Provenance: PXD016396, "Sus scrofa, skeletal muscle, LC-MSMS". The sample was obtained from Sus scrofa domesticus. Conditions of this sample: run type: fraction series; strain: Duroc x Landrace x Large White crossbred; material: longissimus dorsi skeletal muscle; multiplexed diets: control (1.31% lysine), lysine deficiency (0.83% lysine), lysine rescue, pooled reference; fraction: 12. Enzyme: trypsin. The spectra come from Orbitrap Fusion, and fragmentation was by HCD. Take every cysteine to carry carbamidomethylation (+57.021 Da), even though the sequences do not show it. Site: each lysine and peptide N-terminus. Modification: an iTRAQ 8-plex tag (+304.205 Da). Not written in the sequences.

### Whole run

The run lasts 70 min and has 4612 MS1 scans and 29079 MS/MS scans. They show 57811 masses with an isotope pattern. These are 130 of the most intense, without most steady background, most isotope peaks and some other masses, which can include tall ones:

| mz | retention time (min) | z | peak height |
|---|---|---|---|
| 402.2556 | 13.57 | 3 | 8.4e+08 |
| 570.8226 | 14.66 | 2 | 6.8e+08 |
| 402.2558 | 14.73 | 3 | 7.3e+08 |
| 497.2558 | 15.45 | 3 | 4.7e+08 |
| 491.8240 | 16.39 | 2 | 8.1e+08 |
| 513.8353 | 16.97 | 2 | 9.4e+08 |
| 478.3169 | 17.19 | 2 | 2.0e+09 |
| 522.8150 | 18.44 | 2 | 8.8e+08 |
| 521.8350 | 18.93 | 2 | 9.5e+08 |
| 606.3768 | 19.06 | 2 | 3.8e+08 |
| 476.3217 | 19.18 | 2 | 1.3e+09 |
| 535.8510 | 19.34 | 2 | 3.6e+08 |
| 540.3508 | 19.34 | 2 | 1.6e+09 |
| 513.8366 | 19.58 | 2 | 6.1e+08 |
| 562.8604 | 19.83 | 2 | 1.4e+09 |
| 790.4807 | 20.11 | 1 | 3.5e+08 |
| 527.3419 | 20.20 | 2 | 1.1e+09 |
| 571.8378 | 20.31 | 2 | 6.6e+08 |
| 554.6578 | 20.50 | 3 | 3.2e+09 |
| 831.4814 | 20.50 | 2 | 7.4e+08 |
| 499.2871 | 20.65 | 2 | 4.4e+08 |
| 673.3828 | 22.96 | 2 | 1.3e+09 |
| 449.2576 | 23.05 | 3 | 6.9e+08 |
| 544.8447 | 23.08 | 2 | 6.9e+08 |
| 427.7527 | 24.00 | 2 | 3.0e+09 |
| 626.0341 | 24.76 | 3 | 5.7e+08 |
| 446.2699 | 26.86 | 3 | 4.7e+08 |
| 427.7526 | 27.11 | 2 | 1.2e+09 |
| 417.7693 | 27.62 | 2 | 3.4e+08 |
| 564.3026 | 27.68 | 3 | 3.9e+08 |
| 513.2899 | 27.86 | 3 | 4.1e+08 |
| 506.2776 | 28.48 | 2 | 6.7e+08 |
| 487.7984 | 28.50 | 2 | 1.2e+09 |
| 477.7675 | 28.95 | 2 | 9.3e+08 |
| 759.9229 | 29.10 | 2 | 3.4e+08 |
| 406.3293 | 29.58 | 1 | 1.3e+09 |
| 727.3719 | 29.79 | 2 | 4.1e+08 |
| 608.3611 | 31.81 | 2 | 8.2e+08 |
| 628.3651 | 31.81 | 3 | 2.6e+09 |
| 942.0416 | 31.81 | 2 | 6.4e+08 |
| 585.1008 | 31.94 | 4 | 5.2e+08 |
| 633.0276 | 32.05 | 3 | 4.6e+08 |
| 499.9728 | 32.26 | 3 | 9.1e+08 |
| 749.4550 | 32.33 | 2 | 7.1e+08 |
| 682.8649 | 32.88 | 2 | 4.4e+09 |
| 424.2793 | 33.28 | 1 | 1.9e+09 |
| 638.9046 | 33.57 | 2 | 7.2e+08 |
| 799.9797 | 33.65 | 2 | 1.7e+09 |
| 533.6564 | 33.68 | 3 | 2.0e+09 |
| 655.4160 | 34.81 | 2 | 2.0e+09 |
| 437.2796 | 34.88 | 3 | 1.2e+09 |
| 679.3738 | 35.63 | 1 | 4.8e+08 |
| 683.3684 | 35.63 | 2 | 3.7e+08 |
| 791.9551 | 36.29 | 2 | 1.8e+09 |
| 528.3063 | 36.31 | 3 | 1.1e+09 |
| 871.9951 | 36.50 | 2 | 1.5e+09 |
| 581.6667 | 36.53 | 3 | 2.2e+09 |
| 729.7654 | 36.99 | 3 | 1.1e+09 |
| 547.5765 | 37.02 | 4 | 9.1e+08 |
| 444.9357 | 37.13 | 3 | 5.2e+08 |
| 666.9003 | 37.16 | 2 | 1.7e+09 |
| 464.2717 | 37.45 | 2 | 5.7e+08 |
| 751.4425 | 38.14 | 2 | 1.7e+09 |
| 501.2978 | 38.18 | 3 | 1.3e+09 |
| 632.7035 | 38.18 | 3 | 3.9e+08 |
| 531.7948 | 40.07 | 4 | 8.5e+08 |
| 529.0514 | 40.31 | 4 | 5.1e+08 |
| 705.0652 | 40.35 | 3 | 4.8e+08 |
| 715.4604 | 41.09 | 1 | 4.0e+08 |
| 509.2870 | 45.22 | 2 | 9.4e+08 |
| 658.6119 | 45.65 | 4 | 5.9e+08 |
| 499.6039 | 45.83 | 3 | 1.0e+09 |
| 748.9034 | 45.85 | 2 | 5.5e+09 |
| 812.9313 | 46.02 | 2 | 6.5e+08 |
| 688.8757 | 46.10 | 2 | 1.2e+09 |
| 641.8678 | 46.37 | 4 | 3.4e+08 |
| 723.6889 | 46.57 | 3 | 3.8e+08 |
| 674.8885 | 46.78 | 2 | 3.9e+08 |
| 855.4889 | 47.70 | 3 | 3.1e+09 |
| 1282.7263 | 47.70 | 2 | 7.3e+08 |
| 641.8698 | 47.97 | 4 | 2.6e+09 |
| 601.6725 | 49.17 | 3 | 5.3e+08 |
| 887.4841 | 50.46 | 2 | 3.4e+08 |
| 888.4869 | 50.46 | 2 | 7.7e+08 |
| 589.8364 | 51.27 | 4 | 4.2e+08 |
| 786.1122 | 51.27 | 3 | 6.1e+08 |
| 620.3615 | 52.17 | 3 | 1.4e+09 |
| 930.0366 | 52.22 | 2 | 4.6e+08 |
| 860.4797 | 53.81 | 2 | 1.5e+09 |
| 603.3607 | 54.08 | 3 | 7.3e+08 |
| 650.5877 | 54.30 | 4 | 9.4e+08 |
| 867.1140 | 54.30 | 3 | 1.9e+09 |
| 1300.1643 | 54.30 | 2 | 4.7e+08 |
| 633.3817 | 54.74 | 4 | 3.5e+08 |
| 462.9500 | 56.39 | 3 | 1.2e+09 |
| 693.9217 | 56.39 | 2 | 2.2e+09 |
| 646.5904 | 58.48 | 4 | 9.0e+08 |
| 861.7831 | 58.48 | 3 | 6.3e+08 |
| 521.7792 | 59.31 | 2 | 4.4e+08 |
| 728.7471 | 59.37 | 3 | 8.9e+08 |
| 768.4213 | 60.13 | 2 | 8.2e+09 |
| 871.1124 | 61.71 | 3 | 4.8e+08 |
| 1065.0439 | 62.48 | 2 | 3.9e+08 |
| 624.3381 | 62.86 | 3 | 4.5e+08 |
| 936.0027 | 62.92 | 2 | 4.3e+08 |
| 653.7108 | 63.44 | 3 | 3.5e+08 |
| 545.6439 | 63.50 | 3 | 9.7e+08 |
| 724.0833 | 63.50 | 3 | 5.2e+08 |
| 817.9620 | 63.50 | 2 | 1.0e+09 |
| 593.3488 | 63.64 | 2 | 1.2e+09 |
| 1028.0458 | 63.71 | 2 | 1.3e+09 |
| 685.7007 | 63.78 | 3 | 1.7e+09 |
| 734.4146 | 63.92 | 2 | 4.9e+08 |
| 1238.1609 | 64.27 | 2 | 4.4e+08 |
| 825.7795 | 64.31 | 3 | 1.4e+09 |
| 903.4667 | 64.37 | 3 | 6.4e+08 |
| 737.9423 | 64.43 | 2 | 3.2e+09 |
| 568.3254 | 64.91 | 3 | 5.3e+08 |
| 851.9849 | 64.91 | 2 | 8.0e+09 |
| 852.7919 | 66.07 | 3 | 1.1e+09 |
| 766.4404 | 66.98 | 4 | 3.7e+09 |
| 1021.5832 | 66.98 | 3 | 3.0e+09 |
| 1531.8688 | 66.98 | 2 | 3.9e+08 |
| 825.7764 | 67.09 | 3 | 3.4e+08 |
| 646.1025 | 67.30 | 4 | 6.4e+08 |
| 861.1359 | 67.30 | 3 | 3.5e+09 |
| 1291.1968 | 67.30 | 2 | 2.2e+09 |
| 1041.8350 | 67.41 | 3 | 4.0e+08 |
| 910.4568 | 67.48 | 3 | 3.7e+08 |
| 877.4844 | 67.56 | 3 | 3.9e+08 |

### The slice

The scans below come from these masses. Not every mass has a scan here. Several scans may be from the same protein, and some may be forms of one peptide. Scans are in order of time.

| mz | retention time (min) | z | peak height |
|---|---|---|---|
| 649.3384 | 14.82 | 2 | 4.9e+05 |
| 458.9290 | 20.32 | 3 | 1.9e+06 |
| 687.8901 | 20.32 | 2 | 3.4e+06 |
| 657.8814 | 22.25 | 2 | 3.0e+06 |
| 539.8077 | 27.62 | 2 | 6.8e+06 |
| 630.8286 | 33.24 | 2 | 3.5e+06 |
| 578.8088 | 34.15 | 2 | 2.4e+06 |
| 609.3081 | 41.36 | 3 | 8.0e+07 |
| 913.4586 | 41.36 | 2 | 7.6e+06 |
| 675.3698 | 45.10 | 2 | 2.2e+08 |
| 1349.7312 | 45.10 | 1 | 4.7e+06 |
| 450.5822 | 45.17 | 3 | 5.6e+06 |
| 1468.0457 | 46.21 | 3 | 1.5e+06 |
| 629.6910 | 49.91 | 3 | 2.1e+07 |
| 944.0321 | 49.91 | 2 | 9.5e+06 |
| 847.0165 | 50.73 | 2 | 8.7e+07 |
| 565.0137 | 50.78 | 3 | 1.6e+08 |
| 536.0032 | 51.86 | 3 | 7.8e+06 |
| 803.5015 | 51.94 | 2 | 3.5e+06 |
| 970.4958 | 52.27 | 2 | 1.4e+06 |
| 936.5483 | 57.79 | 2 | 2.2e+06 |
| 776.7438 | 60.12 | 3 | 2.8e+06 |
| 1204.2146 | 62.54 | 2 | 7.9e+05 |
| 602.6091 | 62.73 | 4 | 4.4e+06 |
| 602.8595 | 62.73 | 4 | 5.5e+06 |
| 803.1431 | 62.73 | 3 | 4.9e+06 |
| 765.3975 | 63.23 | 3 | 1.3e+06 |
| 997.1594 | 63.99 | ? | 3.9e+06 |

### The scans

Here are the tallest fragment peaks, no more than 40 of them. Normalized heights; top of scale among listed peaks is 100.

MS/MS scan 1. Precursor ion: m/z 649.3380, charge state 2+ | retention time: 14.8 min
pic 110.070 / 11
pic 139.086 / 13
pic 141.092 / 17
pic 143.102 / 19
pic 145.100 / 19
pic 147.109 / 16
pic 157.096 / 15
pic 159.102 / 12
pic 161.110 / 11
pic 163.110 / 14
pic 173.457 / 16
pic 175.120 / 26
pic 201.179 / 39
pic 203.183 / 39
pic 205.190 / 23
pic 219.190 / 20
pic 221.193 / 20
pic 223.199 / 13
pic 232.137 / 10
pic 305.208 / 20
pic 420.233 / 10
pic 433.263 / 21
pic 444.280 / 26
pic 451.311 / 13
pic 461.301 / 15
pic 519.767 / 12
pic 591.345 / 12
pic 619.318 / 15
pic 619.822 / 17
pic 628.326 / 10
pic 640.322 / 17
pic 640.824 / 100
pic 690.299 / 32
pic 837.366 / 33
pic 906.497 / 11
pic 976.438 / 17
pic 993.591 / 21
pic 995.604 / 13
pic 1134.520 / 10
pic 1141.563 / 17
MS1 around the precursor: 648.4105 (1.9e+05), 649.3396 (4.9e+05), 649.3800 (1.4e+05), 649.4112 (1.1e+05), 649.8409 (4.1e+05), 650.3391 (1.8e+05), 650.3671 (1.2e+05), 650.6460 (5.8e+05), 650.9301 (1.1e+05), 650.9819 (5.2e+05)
Identified fragments: y1 (175.120) | y2 (232.137) | y6 (690.299) | y7 (837.366) | b5 (906.497) | b2-NH3 (591.345) | prec-NH3 2+ (640.824)
Top candidate: RFPSNCGR
Confidence: 75%
From: Phosphorylase b kinase regulatory subunit (A0A8D1KB39), if the peptide is right

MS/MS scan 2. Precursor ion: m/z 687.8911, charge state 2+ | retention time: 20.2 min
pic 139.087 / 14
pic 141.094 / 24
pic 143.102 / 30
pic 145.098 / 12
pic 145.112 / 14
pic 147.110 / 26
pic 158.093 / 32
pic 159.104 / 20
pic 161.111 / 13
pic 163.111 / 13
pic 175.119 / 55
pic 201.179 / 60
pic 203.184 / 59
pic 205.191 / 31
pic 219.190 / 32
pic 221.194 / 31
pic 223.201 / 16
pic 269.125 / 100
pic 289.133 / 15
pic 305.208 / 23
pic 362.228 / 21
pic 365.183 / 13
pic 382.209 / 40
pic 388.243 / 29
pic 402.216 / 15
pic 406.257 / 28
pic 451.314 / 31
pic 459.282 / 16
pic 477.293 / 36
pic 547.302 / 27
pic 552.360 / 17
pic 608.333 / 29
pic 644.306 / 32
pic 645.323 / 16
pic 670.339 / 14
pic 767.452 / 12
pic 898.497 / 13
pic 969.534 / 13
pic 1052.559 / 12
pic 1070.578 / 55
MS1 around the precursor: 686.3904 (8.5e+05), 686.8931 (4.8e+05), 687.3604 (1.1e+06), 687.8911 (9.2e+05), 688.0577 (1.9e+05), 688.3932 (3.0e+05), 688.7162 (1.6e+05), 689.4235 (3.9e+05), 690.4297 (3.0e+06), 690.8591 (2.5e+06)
Identified fragments: y1 (451.314) | y2 (552.360) | y4 (767.452) | y5 (898.497) | y6 (969.534) | b1 (406.257) | b2 (477.293) | b3 (608.333) | b2-H2O (459.282) | tag ion (305.208)
Top candidate: TAMSQTK
Confidence: 99%
From: Voltage-dependent calcium channel gamma-1 subunit (A0A480EW94)

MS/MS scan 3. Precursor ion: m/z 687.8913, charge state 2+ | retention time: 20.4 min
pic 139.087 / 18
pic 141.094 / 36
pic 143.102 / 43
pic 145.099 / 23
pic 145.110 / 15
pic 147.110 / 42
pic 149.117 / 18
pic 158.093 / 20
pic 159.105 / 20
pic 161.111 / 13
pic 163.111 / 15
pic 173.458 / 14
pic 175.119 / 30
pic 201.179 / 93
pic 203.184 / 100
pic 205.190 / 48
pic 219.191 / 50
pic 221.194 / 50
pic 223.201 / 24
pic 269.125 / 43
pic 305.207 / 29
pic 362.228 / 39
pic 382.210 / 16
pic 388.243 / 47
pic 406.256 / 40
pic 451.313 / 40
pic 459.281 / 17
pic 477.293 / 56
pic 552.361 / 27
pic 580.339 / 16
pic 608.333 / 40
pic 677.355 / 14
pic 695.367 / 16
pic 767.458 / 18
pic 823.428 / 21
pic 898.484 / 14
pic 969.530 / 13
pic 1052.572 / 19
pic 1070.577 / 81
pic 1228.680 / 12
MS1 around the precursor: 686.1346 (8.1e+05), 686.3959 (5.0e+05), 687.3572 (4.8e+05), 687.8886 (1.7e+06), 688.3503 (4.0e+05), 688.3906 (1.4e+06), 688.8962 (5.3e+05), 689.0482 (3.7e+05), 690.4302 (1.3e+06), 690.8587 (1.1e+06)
The same precursor as scan 2 and at about the same time. Recurring here: that scan's b1, b2, b3, y1, y2, y4, y5 and y6.
Identified fragments: y1 (451.313) | y2 (552.361) | y4 (767.458) | y5 (898.484) | y6 (969.530) | b1 (406.256) | b2 (477.293) | b3 (608.333) | b4 (695.367) | b5 (823.428) | b2-H2O (459.281) | b4-H2O (677.355) | a3 (580.339) | tag ion (305.207)
Top candidate: TAMSQTK
Confidence: 99%
From: Voltage-dependent calcium channel gamma-1 subunit (A0A480EW94)

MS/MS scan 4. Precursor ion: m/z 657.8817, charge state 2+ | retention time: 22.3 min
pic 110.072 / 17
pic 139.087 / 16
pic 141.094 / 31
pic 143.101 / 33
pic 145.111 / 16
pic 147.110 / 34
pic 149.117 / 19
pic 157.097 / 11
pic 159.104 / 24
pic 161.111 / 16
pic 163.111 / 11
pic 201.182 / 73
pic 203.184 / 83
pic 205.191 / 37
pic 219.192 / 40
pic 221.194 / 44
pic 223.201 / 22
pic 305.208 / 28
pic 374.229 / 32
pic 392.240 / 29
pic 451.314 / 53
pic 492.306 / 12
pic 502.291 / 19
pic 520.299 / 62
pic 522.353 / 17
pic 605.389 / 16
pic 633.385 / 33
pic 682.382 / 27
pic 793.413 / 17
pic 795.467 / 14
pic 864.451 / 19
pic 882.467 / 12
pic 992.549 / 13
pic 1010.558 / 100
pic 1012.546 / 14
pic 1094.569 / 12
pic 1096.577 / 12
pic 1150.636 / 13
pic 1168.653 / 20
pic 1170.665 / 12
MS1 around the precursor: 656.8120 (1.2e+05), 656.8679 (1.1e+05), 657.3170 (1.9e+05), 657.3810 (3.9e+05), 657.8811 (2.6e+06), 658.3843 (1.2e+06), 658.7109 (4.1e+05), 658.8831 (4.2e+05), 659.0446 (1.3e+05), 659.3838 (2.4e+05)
Identified fragments: y1 (451.314) | y2 (522.353) | y3 (682.382) | y4 (795.467) | b3 (520.299) | b4 (633.385) | b5 (793.413) | b6 (864.451) | b3-H2O (502.291) | a3 (492.306) | a4 (605.389)
Top candidate: AGSLCAK
Confidence: 65%
From: S-adenosyl-L-methionine-dependent tRNA 4-demethylwyosine synthase TYW1 (TYW1, A0A8D2A5T0), if the peptide is right

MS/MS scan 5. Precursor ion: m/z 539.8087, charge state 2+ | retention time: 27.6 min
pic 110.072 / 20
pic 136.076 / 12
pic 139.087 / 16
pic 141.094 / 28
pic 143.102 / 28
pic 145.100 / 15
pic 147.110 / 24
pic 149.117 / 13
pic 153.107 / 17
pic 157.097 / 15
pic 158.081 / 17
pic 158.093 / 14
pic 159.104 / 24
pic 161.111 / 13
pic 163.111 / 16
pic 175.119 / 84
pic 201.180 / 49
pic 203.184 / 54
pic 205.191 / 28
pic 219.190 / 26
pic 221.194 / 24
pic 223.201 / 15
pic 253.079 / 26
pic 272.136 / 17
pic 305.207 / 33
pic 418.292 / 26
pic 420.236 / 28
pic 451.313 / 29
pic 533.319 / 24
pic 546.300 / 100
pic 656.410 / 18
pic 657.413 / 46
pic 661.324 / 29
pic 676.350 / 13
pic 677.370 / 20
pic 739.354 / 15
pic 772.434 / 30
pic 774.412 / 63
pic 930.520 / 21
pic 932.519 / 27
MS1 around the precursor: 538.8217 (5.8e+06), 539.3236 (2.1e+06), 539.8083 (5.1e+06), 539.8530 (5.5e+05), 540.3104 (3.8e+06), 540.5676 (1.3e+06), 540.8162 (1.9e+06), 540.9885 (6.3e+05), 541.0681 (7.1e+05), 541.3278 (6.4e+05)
Identified fragments: y1 (175.119) | y5 (546.300) | y6 (661.324) | b1 (418.292) | b2 (533.319) | b4 (677.370) | y1-NH3 (158.093) | y2-NH3 (272.136) | b5-H2O (772.434)
Top candidate: IDGSLNR
Confidence: 90%
From: Phosphorylase b kinase regulatory subunit (A0A8D1KB39)

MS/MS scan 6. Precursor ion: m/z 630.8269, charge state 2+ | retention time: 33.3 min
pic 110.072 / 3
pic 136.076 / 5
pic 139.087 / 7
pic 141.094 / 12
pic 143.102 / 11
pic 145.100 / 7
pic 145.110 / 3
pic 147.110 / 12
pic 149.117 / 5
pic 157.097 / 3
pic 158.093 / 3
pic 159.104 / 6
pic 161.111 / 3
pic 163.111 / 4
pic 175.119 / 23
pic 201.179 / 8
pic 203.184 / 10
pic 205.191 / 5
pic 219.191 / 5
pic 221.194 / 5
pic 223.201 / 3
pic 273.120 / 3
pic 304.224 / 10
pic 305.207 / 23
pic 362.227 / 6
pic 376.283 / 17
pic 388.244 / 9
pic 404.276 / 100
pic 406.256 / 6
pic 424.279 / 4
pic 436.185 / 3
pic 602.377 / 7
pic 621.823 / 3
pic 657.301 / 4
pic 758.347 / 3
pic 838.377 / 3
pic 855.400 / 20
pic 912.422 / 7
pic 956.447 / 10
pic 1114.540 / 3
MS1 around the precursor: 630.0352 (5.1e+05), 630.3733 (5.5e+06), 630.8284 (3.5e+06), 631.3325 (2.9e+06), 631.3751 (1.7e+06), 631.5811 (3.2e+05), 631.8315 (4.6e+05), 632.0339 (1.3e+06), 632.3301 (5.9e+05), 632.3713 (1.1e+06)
Identified fragments: y1 (175.119) | y5 (657.301) | y6 (758.347) | y7 (855.400) | b1 (406.256) | y1-NH3 (158.093) | y2-NH3 (273.120) | y3-NH3 (436.185) | y7-NH3 (838.377) | prec-H2O 2+ (621.823) | Y immonium (136.076)
Top candidate: TPTGFYDR
Confidence: 98%
From: Phosphorylase b kinase regulatory subunit (A0A8D1KB39)

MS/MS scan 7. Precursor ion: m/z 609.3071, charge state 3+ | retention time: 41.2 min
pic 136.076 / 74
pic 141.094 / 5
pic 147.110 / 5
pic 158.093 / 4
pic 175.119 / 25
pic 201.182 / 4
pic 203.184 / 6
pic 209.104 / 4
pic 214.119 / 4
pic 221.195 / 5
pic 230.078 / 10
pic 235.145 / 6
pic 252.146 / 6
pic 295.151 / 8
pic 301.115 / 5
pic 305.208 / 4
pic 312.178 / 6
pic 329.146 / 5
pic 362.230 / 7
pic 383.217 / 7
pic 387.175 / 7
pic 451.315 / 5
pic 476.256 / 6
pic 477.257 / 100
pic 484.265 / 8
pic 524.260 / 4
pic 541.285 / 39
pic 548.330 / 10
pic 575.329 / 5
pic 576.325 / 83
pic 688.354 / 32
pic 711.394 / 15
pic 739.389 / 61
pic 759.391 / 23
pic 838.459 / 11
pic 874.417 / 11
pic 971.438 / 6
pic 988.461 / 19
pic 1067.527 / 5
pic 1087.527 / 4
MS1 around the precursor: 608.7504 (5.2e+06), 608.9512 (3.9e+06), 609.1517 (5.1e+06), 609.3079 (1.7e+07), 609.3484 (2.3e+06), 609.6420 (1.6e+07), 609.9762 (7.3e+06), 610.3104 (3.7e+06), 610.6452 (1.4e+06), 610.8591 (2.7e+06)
Identified fragments: y1 (175.119) | y2 (312.178) | y3 (383.217) | y4 (484.265) | y5 (541.285) | y6 (688.354) | y7 (759.391) | y8 (874.417) | y9 (988.461) | y10 (1087.527) | b1 (362.230) | b2 (477.257) | b3 (576.325) | b4 (739.389) | b5 (838.459) | b7 (1067.527) | y1-NH3 (158.093) | y2-NH3 (295.151) | y5-NH3 (524.260) | y9-NH3 (971.438) | a3 (548.330) | a4 (711.394) | int. AH (209.104) | int. VN (214.119) | int. ND (230.078) | int. NDA (301.115) | int. VND (329.146) | Y immonium (136.076)
Top candidate: GDVYVNDAFGTAHR
Confidence: 99%
From: Phosphoglycerate kinase 1 (PGK1, Q7SIB7) (or a close relative)

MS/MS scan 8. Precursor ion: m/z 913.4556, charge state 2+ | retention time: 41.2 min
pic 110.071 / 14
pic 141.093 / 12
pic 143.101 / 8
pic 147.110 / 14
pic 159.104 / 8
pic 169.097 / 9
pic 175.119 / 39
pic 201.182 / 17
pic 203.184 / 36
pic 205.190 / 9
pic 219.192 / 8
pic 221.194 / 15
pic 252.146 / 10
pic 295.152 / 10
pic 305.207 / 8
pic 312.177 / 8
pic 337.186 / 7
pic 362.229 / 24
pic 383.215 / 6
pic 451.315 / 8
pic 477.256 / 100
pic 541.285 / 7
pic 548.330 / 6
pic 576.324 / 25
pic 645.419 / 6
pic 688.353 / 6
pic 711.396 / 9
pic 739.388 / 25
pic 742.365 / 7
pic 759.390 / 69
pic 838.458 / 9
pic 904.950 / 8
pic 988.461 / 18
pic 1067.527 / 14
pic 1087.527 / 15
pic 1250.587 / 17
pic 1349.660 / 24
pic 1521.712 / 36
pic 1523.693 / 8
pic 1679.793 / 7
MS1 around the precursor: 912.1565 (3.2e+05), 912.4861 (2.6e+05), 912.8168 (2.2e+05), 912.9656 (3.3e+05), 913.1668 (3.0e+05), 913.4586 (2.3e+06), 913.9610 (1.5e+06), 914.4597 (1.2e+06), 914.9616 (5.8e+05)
Same neutral mass as scan 7, at another charge and at about the same time. Recurring here: scan 7's y1, y2, y3, y5, y6, y7, y9 and y10.
Identified fragments: y1 (175.119) | y2 (312.177) | y3 (383.215) | y5 (541.285) | y6 (688.353) | y7 (759.390) | y9 (988.461) | y10 (1087.527) | y11 (1250.587) | y12 (1349.660) | b1 (362.229) | b2 (477.256) | b3 (576.324) | b4 (739.388) | b5 (838.458) | b7 (1067.527) | y2-NH3 (295.152) | y7-NH3 (742.365) | a3 (548.330) | a4 (711.396) | prec-NH3 2+ (904.950) | H immonium (110.071)
Top candidate: GDVYVNDAFGTAHR
Confidence: 99%
From: Phosphoglycerate kinase 1 (PGK1, Q7SIB7) (or a close relative)

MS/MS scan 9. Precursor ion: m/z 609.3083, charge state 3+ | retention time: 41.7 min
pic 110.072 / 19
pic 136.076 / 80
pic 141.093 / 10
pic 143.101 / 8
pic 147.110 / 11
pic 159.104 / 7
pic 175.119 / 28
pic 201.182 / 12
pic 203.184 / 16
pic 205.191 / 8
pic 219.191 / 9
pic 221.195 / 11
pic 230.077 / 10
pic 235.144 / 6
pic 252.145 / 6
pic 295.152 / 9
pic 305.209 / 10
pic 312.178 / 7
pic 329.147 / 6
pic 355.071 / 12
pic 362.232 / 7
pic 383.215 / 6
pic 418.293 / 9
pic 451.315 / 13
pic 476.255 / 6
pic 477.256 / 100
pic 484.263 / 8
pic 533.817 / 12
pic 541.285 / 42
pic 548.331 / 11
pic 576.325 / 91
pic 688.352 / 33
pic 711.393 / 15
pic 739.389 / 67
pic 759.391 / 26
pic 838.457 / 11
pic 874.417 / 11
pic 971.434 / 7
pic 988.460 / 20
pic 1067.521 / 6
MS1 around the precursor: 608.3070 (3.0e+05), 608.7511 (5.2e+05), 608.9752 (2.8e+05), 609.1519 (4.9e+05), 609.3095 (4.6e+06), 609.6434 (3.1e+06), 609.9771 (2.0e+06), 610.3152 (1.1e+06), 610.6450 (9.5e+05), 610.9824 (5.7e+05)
The same precursor as scan 7 and at about the same time. Recurring here: scan 7's y2, y3, y4, y5, y6, y7, y8 and y9.
Identified fragments: y1 (175.119) | y2 (312.178) | y3 (383.215) | y4 (484.263) | y5 (541.285) | y6 (688.352) | y7 (759.391) | y8 (874.417) | y9 (988.460) | b1 (362.232) | b2 (477.256) | b3 (576.325) | b4 (739.389) | b5 (838.457) | b7 (1067.521) | y2-NH3 (295.152) | y9-NH3 (971.434) | a3 (548.331) | a4 (711.393) | int. ND (230.077) | int. VND (329.147) | H immonium (110.072) | Y immonium (136.076)
Top candidate: GDVYVNDAFGTAHR
Confidence: 99%
From: Phosphoglycerate kinase 1 (PGK1, Q7SIB7) (or a close relative)

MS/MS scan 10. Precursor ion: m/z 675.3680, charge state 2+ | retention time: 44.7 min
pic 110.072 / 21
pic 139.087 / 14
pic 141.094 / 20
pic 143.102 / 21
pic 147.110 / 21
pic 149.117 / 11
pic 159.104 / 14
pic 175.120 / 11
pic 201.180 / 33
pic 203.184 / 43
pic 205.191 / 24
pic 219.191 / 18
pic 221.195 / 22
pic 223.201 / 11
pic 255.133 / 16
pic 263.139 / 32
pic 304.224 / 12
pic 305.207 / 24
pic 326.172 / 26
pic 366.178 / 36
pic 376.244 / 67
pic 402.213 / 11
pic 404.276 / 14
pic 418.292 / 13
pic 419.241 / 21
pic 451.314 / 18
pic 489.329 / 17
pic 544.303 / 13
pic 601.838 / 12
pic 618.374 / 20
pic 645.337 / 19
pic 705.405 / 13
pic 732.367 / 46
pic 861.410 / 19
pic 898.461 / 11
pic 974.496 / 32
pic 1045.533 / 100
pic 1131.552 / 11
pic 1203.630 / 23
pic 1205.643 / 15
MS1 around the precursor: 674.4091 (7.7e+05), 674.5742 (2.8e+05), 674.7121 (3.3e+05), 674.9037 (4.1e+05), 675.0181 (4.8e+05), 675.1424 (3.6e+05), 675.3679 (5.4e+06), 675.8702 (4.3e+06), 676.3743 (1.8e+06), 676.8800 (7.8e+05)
Identified fragments: y2 (263.139) | y3 (419.241) | y5 (645.337) | y6 (732.367) | y7 (861.410) | y8 (974.496) | b1 (376.244) | b2 (489.329) | b3 (618.374) | b4 (705.405) | b7 2+ (544.303) | y3-NH3 (402.213)
Top candidate: ALESPERPF
Confidence: 99%
From: Phosphoglycerate kinase 1 (PGK1, Q7SIB7)

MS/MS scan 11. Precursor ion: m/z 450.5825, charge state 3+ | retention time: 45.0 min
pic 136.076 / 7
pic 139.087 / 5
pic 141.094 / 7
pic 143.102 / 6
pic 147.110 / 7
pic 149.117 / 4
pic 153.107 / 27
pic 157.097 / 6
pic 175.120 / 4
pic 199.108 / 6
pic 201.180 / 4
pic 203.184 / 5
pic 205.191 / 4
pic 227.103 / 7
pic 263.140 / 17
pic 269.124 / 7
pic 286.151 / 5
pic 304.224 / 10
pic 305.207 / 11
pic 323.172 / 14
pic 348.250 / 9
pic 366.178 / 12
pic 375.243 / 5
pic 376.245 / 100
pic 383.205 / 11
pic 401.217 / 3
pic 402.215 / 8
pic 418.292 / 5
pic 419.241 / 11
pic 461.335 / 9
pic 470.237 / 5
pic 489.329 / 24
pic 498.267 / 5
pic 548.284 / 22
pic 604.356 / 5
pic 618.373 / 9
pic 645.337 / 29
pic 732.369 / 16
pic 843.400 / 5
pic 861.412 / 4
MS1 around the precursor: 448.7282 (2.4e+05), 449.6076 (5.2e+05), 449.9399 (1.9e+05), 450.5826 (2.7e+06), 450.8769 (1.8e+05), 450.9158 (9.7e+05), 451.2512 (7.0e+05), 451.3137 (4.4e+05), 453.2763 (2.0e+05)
Same neutral mass as scan 10, in a different charge state and at about the same time. Recurring here: scan 10's b2, b3, y2, y3, y5, y6 and y7.
Identified fragments: y2 (263.140) | y3 (419.241) | y4 (548.284) | y5 (645.337) | y5 2+ (323.172) | y6 (732.369) | y7 (861.412) | b2 (489.329) | b3 (618.373) | y3-NH3 (402.215) | y7-H2O (843.400) | a2 (461.335) | int. PE-CO (199.108) | int. PE (227.103) | int. ER (286.151) | int. PER (383.205) | int. SPER (470.237)
Top candidate: ALESPERPF
Confidence: 99%
From: Phosphoglycerate kinase 1 (PGK1, Q7SIB7)

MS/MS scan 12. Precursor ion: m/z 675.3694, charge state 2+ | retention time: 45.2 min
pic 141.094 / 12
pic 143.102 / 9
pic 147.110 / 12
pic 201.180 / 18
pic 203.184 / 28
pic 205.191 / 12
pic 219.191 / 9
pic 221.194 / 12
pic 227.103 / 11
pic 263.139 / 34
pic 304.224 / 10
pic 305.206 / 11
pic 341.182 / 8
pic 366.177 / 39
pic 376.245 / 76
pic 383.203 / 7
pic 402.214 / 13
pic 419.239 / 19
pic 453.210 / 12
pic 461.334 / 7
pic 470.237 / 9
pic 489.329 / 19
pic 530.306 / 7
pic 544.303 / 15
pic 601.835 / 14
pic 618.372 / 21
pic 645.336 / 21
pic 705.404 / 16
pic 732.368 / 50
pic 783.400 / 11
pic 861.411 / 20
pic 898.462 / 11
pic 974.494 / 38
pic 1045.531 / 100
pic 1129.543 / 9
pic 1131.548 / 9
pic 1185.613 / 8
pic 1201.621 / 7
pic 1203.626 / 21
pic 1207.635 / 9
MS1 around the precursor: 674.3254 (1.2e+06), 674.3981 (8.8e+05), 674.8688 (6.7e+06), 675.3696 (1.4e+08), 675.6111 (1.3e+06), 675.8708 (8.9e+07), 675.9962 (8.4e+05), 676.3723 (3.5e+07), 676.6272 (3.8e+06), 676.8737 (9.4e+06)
The same neutral mass as scan 11, at another charge and at about the same time. Recurring here: scan 11's b2, b3, y2, y3, y5, y6 and y7.
Identified fragments: y2 (263.139) | y3 (419.239) | y5 (645.336) | y6 (732.368) | y7 (861.411) | y8 (974.494) | b1 (376.245) | b2 (489.329) | b3 (618.372) | b4 (705.404) | b7 2+ (544.303) | y3-NH3 (402.214) | a2 (461.334) | int. PE (227.103) | int. PER (383.203) | int. SPER (470.237)
Top candidate: ALESPERPF
Confidence: 99%
From: Phosphoglycerate kinase 1 (PGK1, Q7SIB7)

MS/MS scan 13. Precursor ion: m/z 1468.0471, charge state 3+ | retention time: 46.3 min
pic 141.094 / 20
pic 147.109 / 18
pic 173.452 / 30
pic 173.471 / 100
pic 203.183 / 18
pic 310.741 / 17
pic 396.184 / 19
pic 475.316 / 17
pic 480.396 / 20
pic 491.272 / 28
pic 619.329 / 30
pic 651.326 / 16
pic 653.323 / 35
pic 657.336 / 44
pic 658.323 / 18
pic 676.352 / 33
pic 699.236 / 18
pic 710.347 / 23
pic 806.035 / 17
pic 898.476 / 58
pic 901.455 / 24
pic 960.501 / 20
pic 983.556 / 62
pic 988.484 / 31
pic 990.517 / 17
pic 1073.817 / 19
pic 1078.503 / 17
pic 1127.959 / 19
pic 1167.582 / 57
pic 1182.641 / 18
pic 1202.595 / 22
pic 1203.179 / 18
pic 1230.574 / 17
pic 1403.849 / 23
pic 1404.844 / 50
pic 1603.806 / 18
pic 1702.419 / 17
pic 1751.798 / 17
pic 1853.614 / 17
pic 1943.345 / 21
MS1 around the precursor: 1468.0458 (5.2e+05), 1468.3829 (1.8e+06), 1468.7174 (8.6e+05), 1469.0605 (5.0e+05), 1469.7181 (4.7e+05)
Identified fragments: -
Top candidate: no reliable match

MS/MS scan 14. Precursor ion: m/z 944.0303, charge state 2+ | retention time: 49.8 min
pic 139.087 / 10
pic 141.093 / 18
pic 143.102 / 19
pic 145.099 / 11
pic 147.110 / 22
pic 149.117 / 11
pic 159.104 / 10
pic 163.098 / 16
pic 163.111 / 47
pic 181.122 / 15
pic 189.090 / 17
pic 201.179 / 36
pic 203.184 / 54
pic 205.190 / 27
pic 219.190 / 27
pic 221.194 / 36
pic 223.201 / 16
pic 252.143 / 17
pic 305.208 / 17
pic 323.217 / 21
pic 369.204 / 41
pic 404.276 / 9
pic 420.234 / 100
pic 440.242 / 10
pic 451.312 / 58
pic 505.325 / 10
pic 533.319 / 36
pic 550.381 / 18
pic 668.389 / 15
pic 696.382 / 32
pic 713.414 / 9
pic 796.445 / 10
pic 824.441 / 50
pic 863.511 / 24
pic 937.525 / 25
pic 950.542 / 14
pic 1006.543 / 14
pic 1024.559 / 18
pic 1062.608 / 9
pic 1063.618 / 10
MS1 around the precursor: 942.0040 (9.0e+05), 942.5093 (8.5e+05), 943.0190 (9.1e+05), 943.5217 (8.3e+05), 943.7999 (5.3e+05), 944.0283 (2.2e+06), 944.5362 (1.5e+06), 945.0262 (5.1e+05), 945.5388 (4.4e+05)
Identified fragments: y1 (451.312) | y2 (550.381) | y5 (863.511) | y6 (950.542) | y7 (1063.618) | b1 (420.234) | b2 (533.319) | b3 (696.382) | b4 (824.441) | b5 (937.525) | b6 (1024.559) | b6-H2O (1006.543) | a2 (505.325) | a3 (668.389) | a4 (796.445)
Top candidate: DLYQLSPSEVK
Confidence: 99%
From: Phosphorylase b kinase regulatory subunit (A0A8D1KB39)

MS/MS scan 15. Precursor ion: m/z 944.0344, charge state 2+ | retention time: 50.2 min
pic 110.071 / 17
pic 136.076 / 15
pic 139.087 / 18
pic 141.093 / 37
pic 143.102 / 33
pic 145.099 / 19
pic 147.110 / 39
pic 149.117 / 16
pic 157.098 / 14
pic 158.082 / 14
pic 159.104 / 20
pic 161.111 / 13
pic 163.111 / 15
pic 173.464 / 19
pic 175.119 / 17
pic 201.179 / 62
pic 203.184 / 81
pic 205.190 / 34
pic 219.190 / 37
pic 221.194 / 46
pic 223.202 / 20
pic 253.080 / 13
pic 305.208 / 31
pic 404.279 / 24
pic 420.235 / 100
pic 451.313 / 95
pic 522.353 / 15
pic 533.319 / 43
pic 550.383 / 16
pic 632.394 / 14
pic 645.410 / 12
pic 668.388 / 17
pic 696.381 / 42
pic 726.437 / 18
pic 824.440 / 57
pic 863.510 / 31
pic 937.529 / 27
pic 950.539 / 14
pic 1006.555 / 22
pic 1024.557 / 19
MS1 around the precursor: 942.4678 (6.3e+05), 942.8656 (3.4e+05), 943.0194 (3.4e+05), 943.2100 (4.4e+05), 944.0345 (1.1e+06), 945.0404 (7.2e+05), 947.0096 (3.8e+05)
Same precursor as scan 14 and at about the same time. Shared peaks include scan 14's b3, b4, b5, b6, y1, y2, y5 and y6.
Identified fragments: y1 (451.313) | y2 (550.383) | y5 (863.510) | y6 (950.539) | b1 (420.235) | b2 (533.319) | b3 (696.381) | b4 (824.440) | b5 (937.529) | b6 (1024.557) | b6-H2O (1006.555) | a3 (668.388) | Y immonium (136.076) | tag ion (305.208)
Top candidate: DLYQLSPSEVK
Confidence: 99%
From: Phosphorylase b kinase regulatory subunit (A0A8D1KB39)

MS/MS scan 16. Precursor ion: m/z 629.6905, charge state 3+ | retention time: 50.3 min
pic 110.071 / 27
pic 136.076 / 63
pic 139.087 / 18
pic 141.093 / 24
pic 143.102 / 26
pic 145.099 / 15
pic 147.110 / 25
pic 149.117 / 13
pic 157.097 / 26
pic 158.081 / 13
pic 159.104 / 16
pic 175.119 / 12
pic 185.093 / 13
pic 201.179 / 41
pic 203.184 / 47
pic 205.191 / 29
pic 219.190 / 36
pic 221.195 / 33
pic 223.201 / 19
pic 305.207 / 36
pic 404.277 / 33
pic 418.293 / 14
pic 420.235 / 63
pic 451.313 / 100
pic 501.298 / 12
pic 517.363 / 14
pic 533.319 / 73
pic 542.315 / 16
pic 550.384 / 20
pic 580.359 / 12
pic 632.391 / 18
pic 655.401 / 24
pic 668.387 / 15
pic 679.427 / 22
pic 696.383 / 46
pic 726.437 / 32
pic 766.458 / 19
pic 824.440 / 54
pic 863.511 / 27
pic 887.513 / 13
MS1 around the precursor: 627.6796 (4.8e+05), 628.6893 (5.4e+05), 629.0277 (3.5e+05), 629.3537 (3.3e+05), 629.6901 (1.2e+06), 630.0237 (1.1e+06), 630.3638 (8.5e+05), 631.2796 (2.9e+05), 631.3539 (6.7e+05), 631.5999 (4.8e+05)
Same neutral mass as scan 14, in a different charge state. Recurring here: that scan's b1, b2, b3, b4, y1, y2 and y5.
Identified fragments: y1 (451.313) | y2 (550.384) | y3 (679.427) | y4 (766.458) | y5 (863.511) | b1 (420.235) | b2 (533.319) | b3 (696.383) | b4 (824.440) | a3 (668.387) | Y immonium (136.076)
Top candidate: DLYQLSPSEVK
Confidence: 99%
From: Phosphorylase b kinase regulatory subunit (A0A8D1KB39)

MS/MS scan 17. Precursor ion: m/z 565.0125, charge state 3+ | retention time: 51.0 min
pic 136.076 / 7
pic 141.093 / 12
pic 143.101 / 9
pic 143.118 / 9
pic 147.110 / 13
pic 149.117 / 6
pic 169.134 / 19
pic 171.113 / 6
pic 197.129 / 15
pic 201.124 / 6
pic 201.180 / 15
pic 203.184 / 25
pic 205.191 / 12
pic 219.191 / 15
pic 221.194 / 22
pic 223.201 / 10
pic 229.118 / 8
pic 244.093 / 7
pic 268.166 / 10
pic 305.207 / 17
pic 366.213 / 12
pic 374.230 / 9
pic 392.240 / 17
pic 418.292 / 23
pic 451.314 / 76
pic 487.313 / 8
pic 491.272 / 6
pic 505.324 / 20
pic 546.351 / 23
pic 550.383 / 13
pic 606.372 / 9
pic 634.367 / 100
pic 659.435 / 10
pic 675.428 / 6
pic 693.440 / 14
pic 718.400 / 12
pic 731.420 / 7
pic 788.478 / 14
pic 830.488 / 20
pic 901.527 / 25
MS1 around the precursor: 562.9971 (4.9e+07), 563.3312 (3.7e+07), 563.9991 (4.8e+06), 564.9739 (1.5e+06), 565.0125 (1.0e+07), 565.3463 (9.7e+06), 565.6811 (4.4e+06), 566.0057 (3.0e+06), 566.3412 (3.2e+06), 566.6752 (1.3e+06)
Identified fragments: y1 (451.314) | y3 (693.440) | b1 (392.240) | b2 (505.324) | b3 (634.367) | b4 (731.420) | b5 (830.488) | b6 (901.527) | y3-H2O (675.428) | b2-H2O (487.313) | a3 (606.372) | int. VA-CO (143.118) | int. PV-CO (169.134) | int. VA (171.113) | int. PV (197.129) | int. VE-CO (201.124) | int. VE (229.118) | int. PVA (268.166)
Top candidate: SLEPVAVELK
Confidence: 99%
From: Phosphoglycerate kinase 1 (PGK1, Q7SIB7)

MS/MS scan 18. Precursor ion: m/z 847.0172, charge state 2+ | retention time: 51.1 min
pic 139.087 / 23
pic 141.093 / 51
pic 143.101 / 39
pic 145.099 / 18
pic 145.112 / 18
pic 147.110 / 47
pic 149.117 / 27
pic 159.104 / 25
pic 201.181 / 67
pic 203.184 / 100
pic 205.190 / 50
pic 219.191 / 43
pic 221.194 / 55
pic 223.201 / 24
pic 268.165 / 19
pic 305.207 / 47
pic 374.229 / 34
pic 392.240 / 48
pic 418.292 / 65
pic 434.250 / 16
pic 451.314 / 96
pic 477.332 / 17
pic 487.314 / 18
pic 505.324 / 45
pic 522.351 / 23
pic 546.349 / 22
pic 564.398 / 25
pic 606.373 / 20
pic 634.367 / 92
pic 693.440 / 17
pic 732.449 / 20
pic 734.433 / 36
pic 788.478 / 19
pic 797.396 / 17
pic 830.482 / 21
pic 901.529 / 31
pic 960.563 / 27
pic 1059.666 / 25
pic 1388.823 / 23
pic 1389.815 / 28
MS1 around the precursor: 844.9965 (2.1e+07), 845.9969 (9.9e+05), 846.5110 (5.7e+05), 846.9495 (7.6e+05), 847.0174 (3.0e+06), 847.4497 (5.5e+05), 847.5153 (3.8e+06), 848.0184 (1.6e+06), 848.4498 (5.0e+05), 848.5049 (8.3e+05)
Same neutral mass as scan 17, at another charge and at about the same time. Shared peaks include scan 17's b1, b2, b3, b5, b6, y1 and y3.
Identified fragments: y1 (451.314) | y2 (564.398) | y3 (693.440) | y7 (1059.666) | b1 (392.240) | b2 (505.324) | b3 (634.367) | b5 (830.482) | b6 (901.529) | b2-H2O (487.314) | a2 (477.332) | a3 (606.373) | int. PVA (268.165)
Top candidate: SLEPVAVELK
Confidence: 99%
From: Phosphoglycerate kinase 1 (PGK1, Q7SIB7)

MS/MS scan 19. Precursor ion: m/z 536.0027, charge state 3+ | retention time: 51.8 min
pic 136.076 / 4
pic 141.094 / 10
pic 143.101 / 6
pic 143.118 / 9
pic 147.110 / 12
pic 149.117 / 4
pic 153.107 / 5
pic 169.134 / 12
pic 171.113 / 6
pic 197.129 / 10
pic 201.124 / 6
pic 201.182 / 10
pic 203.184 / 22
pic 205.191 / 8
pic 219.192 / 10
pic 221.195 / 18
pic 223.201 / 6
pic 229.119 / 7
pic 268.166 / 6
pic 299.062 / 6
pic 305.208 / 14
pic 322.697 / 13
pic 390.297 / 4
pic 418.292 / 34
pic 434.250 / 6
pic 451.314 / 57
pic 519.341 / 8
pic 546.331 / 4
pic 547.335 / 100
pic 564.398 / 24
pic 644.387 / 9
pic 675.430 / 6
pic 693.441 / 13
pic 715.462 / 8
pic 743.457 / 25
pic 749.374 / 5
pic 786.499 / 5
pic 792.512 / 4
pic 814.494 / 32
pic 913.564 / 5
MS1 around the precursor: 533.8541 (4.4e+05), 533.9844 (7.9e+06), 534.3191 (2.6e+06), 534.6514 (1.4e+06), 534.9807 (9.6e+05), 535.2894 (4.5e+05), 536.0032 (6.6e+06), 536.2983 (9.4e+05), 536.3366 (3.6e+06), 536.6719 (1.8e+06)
Relative to scan 17, the neutral mass is about 87.03 Da lighter. Recurring here: scan 17's y1 and y3. Shifted by that mass: scan 17's b2 to 418.292 (b1 here), b3 to 547.335 (b2 here), b4 to 644.387 (b3 here), b5 to 743.457 (b4 here), b6 to 814.494 (b5 here).
Identified fragments: y1 (451.314) | y2 (564.398) | y3 (693.441) | y4 (792.512) | b1 (418.292) | b2 (547.335) | b3 (644.387) | b4 (743.457) | b5 (814.494) | b6 (913.564) | y3-H2O (675.430) | a1 (390.297) | a2 (519.341) | a4 (715.462) | a5 (786.499) | int. VA-CO (143.118) | int. PV-CO (169.134) | int. VA (171.113) | int. PV (197.129) | int. VE-CO (201.124) | int. VE (229.119) | int. PVA (268.166)
Top candidate: LEPVAVELK
Confidence: 99%
From: Phosphoglycerate kinase 1 (PGK1, Q7SIB7)

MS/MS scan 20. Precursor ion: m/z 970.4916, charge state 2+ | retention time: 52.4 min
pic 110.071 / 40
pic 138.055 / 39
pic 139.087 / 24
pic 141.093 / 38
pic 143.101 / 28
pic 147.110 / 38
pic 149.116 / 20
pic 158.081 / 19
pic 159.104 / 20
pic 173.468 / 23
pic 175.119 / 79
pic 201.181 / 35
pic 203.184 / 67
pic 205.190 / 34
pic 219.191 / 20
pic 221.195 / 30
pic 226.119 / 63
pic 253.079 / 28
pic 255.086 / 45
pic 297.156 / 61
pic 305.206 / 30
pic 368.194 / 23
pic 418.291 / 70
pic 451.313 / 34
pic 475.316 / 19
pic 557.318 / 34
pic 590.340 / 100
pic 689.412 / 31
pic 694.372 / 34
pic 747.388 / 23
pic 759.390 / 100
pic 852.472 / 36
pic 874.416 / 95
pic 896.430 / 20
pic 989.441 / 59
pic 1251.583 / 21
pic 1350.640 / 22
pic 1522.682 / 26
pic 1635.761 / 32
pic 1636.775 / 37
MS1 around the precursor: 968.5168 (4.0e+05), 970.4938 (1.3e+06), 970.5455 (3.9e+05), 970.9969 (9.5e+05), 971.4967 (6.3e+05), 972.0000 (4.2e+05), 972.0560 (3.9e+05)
Against scan 9, the neutral mass is about 114.07 Da heavier. Shared peaks include scan 9's y1, y7 and y8.
Identified fragments: y1 (175.119) | y7 (759.390) | y8 (874.416) | y9 (989.441) | y11 (1251.583) | y12 (1350.640) | y14 (1522.682) | b1 (418.291) | b2 (475.316) | b3 (590.340) | b4 (689.412) | b5 (852.472) | H immonium (110.071)
Top candidate: LGDVYVN[Deamidated]DAFGTAHR
Confidence: 99%
From: Phosphoglycerate kinase 1 (PGK1, Q7SIB7) (or a close relative)

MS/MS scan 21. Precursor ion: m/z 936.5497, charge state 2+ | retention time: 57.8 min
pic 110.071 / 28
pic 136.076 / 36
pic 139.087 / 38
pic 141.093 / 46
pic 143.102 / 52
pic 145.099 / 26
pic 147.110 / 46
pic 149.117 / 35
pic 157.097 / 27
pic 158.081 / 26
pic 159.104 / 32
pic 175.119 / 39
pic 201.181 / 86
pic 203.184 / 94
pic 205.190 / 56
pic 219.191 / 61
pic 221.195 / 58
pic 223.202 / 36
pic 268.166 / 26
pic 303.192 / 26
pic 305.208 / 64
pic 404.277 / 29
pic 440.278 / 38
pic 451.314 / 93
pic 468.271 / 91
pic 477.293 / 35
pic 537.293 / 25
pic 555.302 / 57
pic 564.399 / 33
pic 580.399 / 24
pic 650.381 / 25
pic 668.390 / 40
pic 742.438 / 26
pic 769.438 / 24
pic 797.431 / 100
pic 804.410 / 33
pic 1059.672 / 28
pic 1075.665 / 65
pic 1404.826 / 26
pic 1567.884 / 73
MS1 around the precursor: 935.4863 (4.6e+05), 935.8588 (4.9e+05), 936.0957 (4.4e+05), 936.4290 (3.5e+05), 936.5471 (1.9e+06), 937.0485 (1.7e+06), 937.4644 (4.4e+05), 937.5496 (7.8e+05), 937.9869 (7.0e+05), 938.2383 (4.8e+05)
Identified fragments: y1 (451.314) | y2 (564.399) | y7 (1075.665) | y10 (1404.826) | b1 (468.271) | b2 (555.302) | b3 (668.390) | b4 (797.431) | b2-H2O (537.293) | b3-H2O (650.381) | a1 (440.278) | a4 (769.438) | Y immonium (136.076)
Top candidate: YSLEP[Oxidation]VAVELK
Confidence: 70%
From: Phosphoglycerate kinase 1 (PGK1, Q7SIB7), if the peptide is right

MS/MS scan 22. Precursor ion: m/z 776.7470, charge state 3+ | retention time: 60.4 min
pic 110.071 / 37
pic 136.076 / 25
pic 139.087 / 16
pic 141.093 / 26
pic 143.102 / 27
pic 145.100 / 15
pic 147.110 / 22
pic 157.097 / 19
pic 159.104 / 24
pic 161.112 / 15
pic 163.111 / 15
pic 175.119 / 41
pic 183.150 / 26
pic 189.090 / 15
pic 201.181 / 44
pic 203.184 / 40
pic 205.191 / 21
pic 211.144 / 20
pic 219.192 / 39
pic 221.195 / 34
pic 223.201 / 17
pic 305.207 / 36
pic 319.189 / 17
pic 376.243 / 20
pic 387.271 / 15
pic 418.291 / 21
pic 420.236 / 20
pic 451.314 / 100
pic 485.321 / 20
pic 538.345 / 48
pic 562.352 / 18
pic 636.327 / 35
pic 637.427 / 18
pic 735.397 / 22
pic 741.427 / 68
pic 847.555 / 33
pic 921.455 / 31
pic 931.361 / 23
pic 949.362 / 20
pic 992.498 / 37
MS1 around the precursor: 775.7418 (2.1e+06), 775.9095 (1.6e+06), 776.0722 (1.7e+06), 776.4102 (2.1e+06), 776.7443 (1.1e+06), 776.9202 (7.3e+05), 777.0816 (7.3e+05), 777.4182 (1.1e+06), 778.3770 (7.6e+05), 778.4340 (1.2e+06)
Identified fragments: y1 (451.314) | y2 (538.345) | y5 (847.555) | b1 (376.243) | b3 (636.327) | b4 (735.397) | b6 (921.455) | b7 (992.498)
Top candidate: AMEVGEALCTDPLVSK
Confidence: 99%
From: Succinate-semialdehyde dehydrogenase (A0A8D1H8T6)

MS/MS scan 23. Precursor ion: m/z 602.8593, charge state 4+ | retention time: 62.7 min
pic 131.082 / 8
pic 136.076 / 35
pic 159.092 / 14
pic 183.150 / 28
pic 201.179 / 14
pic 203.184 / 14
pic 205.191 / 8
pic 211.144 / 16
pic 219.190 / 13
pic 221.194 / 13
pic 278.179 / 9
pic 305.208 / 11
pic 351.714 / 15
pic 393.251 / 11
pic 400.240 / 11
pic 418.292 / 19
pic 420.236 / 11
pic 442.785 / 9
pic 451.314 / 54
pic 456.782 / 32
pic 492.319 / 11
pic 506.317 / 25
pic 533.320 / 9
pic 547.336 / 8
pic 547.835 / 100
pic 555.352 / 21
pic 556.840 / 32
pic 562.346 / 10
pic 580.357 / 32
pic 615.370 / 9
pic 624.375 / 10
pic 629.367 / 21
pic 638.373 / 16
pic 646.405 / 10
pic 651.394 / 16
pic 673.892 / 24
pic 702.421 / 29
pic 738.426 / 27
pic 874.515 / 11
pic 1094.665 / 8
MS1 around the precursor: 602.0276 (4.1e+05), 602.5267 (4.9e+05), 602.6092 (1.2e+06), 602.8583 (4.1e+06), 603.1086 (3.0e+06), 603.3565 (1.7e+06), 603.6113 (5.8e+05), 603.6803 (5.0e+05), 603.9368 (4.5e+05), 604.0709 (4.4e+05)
Identified fragments: y1 (451.314) | y2 (580.357) | y3 (651.394) | y4 (738.426) | b1 (418.292) | b2 (555.352) | b2 2+ (278.179) | b3 (702.421) | b3 2+ (351.714) | b4 2+ (400.240) | b5 2+ (456.782) | b6 2+ (506.317) | b7 2+ (556.840) | b8 2+ (638.373) | b9 2+ (673.892) | y2-H2O (562.346) | b7-H2O (1094.665) | b7-H2O 2+ (547.835) | b8-H2O 2+ (629.367) | int. PL-CO (183.150) | int. PL (211.144) | Y immonium (136.076)
Top candidate: IHFPLVTYAPIISAEK selected as M+1
Confidence: 99%
From: a variant or close relative of Tubulin alpha-1B chain (TUBA1B, Q2XVP4)

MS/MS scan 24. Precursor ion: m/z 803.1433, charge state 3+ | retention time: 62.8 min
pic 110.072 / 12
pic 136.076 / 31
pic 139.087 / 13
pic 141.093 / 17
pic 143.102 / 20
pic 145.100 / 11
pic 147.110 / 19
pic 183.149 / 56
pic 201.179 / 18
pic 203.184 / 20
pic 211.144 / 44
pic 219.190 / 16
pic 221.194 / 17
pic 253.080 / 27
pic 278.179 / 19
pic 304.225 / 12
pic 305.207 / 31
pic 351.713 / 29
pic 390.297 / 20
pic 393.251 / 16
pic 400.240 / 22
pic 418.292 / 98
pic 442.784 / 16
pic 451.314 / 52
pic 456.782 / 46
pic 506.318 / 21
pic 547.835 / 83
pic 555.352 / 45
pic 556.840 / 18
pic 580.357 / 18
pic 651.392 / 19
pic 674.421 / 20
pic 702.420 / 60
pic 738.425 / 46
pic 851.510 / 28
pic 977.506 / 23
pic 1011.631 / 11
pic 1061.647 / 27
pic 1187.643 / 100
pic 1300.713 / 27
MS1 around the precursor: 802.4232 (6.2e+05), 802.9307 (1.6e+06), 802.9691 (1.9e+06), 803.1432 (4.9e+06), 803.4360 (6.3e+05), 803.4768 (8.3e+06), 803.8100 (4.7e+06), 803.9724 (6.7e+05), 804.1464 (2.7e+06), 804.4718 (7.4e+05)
Identified fragments: y1 (451.314) | y2 (580.357) | y3 (651.392) | y4 (738.425) | y5 (851.510) | y7 (1061.647) | b1 (418.292) | b2 (555.352) | b2 2+ (278.179) | b3 (702.420) | b3 2+ (351.713) | b4 2+ (400.240) | b5 2+ (456.782) | b6 (1011.631) | b6 2+ (506.318) | b7 2+ (556.840) | b7-H2O 2+ (547.835) | a1 (390.297) | a3 (674.421) | int. PL-CO (183.149) | int. PL (211.144) | H immonium (110.072) | Y immonium (136.076)
Top candidate: IHFPLVTYAPIISAEK
Confidence: 99%
From: a variant or close relative of Tubulin alpha-1B chain (TUBA1B, Q2XVP4)

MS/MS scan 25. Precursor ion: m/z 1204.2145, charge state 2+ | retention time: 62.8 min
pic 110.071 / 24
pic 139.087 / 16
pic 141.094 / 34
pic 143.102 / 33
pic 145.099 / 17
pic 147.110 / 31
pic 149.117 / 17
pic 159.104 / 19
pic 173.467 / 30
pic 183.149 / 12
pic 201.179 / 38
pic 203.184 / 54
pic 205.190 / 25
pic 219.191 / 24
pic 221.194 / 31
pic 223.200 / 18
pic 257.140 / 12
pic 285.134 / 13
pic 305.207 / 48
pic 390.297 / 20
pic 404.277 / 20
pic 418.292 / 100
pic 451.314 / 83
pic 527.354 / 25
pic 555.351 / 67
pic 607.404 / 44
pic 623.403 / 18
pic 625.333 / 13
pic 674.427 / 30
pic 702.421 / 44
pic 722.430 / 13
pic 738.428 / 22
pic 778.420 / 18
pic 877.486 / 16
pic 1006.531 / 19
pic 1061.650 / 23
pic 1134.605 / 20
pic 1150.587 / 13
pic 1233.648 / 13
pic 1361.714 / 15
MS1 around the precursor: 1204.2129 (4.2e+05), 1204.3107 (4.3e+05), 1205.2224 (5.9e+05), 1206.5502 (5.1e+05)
The same neutral mass as scan 24, in a different charge state and at about the same time. Recurring here: scan 24's b1, b2, b3, y1, y4 and y7.
Identified fragments: y1 (451.314) | y4 (738.428) | y7 (1061.650) | b1 (418.292) | b2 (555.351) | b3 (702.421) | b10 2+ (722.430) | a1 (390.297) | a2 (527.354) | a3 (674.427) | H immonium (110.071)
Top candidate: IHFPLVTYAPIISAEK
Confidence: 90%
From: a variant or close relative of Tubulin alpha-1B chain (TUBA1B, Q2XVP4)

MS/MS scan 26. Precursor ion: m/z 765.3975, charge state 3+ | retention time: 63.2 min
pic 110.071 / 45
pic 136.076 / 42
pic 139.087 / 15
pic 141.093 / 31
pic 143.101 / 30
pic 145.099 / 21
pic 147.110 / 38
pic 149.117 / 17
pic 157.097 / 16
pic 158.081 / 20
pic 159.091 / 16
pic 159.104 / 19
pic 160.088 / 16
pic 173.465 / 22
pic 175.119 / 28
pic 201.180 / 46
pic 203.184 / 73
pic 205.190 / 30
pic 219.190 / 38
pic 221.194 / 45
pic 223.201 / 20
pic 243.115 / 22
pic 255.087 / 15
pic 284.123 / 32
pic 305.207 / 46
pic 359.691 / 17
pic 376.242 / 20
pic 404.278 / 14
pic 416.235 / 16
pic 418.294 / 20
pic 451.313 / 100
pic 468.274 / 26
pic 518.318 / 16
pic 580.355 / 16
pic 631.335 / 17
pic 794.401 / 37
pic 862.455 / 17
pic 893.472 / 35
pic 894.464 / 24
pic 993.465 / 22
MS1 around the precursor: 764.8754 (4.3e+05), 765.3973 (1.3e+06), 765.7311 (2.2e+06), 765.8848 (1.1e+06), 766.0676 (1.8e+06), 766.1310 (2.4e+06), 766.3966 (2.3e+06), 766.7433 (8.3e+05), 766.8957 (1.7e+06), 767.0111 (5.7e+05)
Identified fragments: y1 (451.313) | y2 (580.355) | b1 (468.274) | b2 (631.335) | b3 (794.401) | b4 (893.472) | int. PAD (284.123) | Y immonium (136.076)
Top candidate: YYYVPADFVEYEK
Confidence: 99%
From: Phosphorylase b kinase regulatory subunit (A0A8D1KB39)

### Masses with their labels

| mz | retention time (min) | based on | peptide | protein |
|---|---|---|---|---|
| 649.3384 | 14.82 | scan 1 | RFPSNCGR (uncertain) | Phosphorylase b kinase regulatory subunit (A0A8D1KB39), if the peptide is right |
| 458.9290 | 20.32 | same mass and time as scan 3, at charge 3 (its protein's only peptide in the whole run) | TAMSQTK | Voltage-dependent calcium channel gamma-1 subunit (A0A480EW94) (rests on one peptide) |
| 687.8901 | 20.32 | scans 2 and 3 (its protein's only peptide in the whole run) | TAMSQTK | Voltage-dependent calcium channel gamma-1 subunit (A0A480EW94) (rests on one peptide) |
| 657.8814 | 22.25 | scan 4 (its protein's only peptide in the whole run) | AGSLCAK (uncertain) | TYW1, if the peptide is right (rests on one peptide) |
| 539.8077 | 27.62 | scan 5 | IDGSLNR | Phosphorylase b kinase regulatory subunit (A0A8D1KB39) |
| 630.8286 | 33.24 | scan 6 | TPTGFYDR | Phosphorylase b kinase regulatory subunit (A0A8D1KB39) |
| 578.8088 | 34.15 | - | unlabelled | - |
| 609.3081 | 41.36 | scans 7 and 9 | GDVYVNDAFGTAHR | PGK1 (or a close relative) |
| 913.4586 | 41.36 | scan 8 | GDVYVNDAFGTAHR | PGK1 (or a close relative) |
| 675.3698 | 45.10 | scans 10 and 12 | ALESPERPF | PGK1 |
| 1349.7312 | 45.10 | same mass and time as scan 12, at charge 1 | ALESPERPF | PGK1 |
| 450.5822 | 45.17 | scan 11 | ALESPERPF | PGK1 |
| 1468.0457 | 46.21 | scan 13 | unlabelled | - |
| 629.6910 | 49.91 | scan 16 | DLYQLSPSEVK | Phosphorylase b kinase regulatory subunit (A0A8D1KB39) |
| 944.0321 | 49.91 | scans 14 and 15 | DLYQLSPSEVK | Phosphorylase b kinase regulatory subunit (A0A8D1KB39) |
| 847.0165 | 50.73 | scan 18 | SLEPVAVELK | PGK1 |
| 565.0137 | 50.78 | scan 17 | SLEPVAVELK | PGK1 |
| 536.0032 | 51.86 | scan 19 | LEPVAVELK | PGK1 |
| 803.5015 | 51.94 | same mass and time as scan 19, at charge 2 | LEPVAVELK | PGK1 |
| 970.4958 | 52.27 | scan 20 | LGDVYVN[Deamidated]DAFGTAHR | PGK1 (or a close relative) |
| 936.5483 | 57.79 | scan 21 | YSLEP[Oxidation]VAVELK (uncertain) | PGK1, if the peptide is right |
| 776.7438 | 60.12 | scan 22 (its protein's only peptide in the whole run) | AMEVGEALCTDPLVSK | Succinate-semialdehyde dehydrogenase (A0A8D1H8T6) (rests on one peptide) |
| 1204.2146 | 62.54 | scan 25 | IHFPLVTYAPIISAEK | a variant or close relative of TUBA1B |
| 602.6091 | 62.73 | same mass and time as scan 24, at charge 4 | IHFPLVTYAPIISAEK | a variant or close relative of TUBA1B |
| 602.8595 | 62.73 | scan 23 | IHFPLVTYAPIISAEK selected as M+1 | a variant or close relative of TUBA1B |
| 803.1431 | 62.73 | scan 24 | IHFPLVTYAPIISAEK | a variant or close relative of TUBA1B |
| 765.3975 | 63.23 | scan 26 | YYYVPADFVEYEK | Phosphorylase b kinase regulatory subunit (A0A8D1KB39) |
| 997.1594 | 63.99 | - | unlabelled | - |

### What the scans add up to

- Scans 5, 6, 14, 15, 16 and 26: 4 peptides of Phosphorylase b kinase regulatory subunit (A0A8D1KB39). These scans cover residues 510-522, 999-1009 and 1031-1045 of its 1194 residues. Scan 1 may belong here too.
- Scans 7, 8, 9, 10, 11, 12, 17, 18, 19 and 20: 5 peptides of Phosphoglycerate kinase 1 (PGK1, Q7SIB7). These scans cover residues 77-86, 157-171 and 200-208 of its 417 residues. 2 of the peptides could also come from a close relative. Scan 21 may belong here too.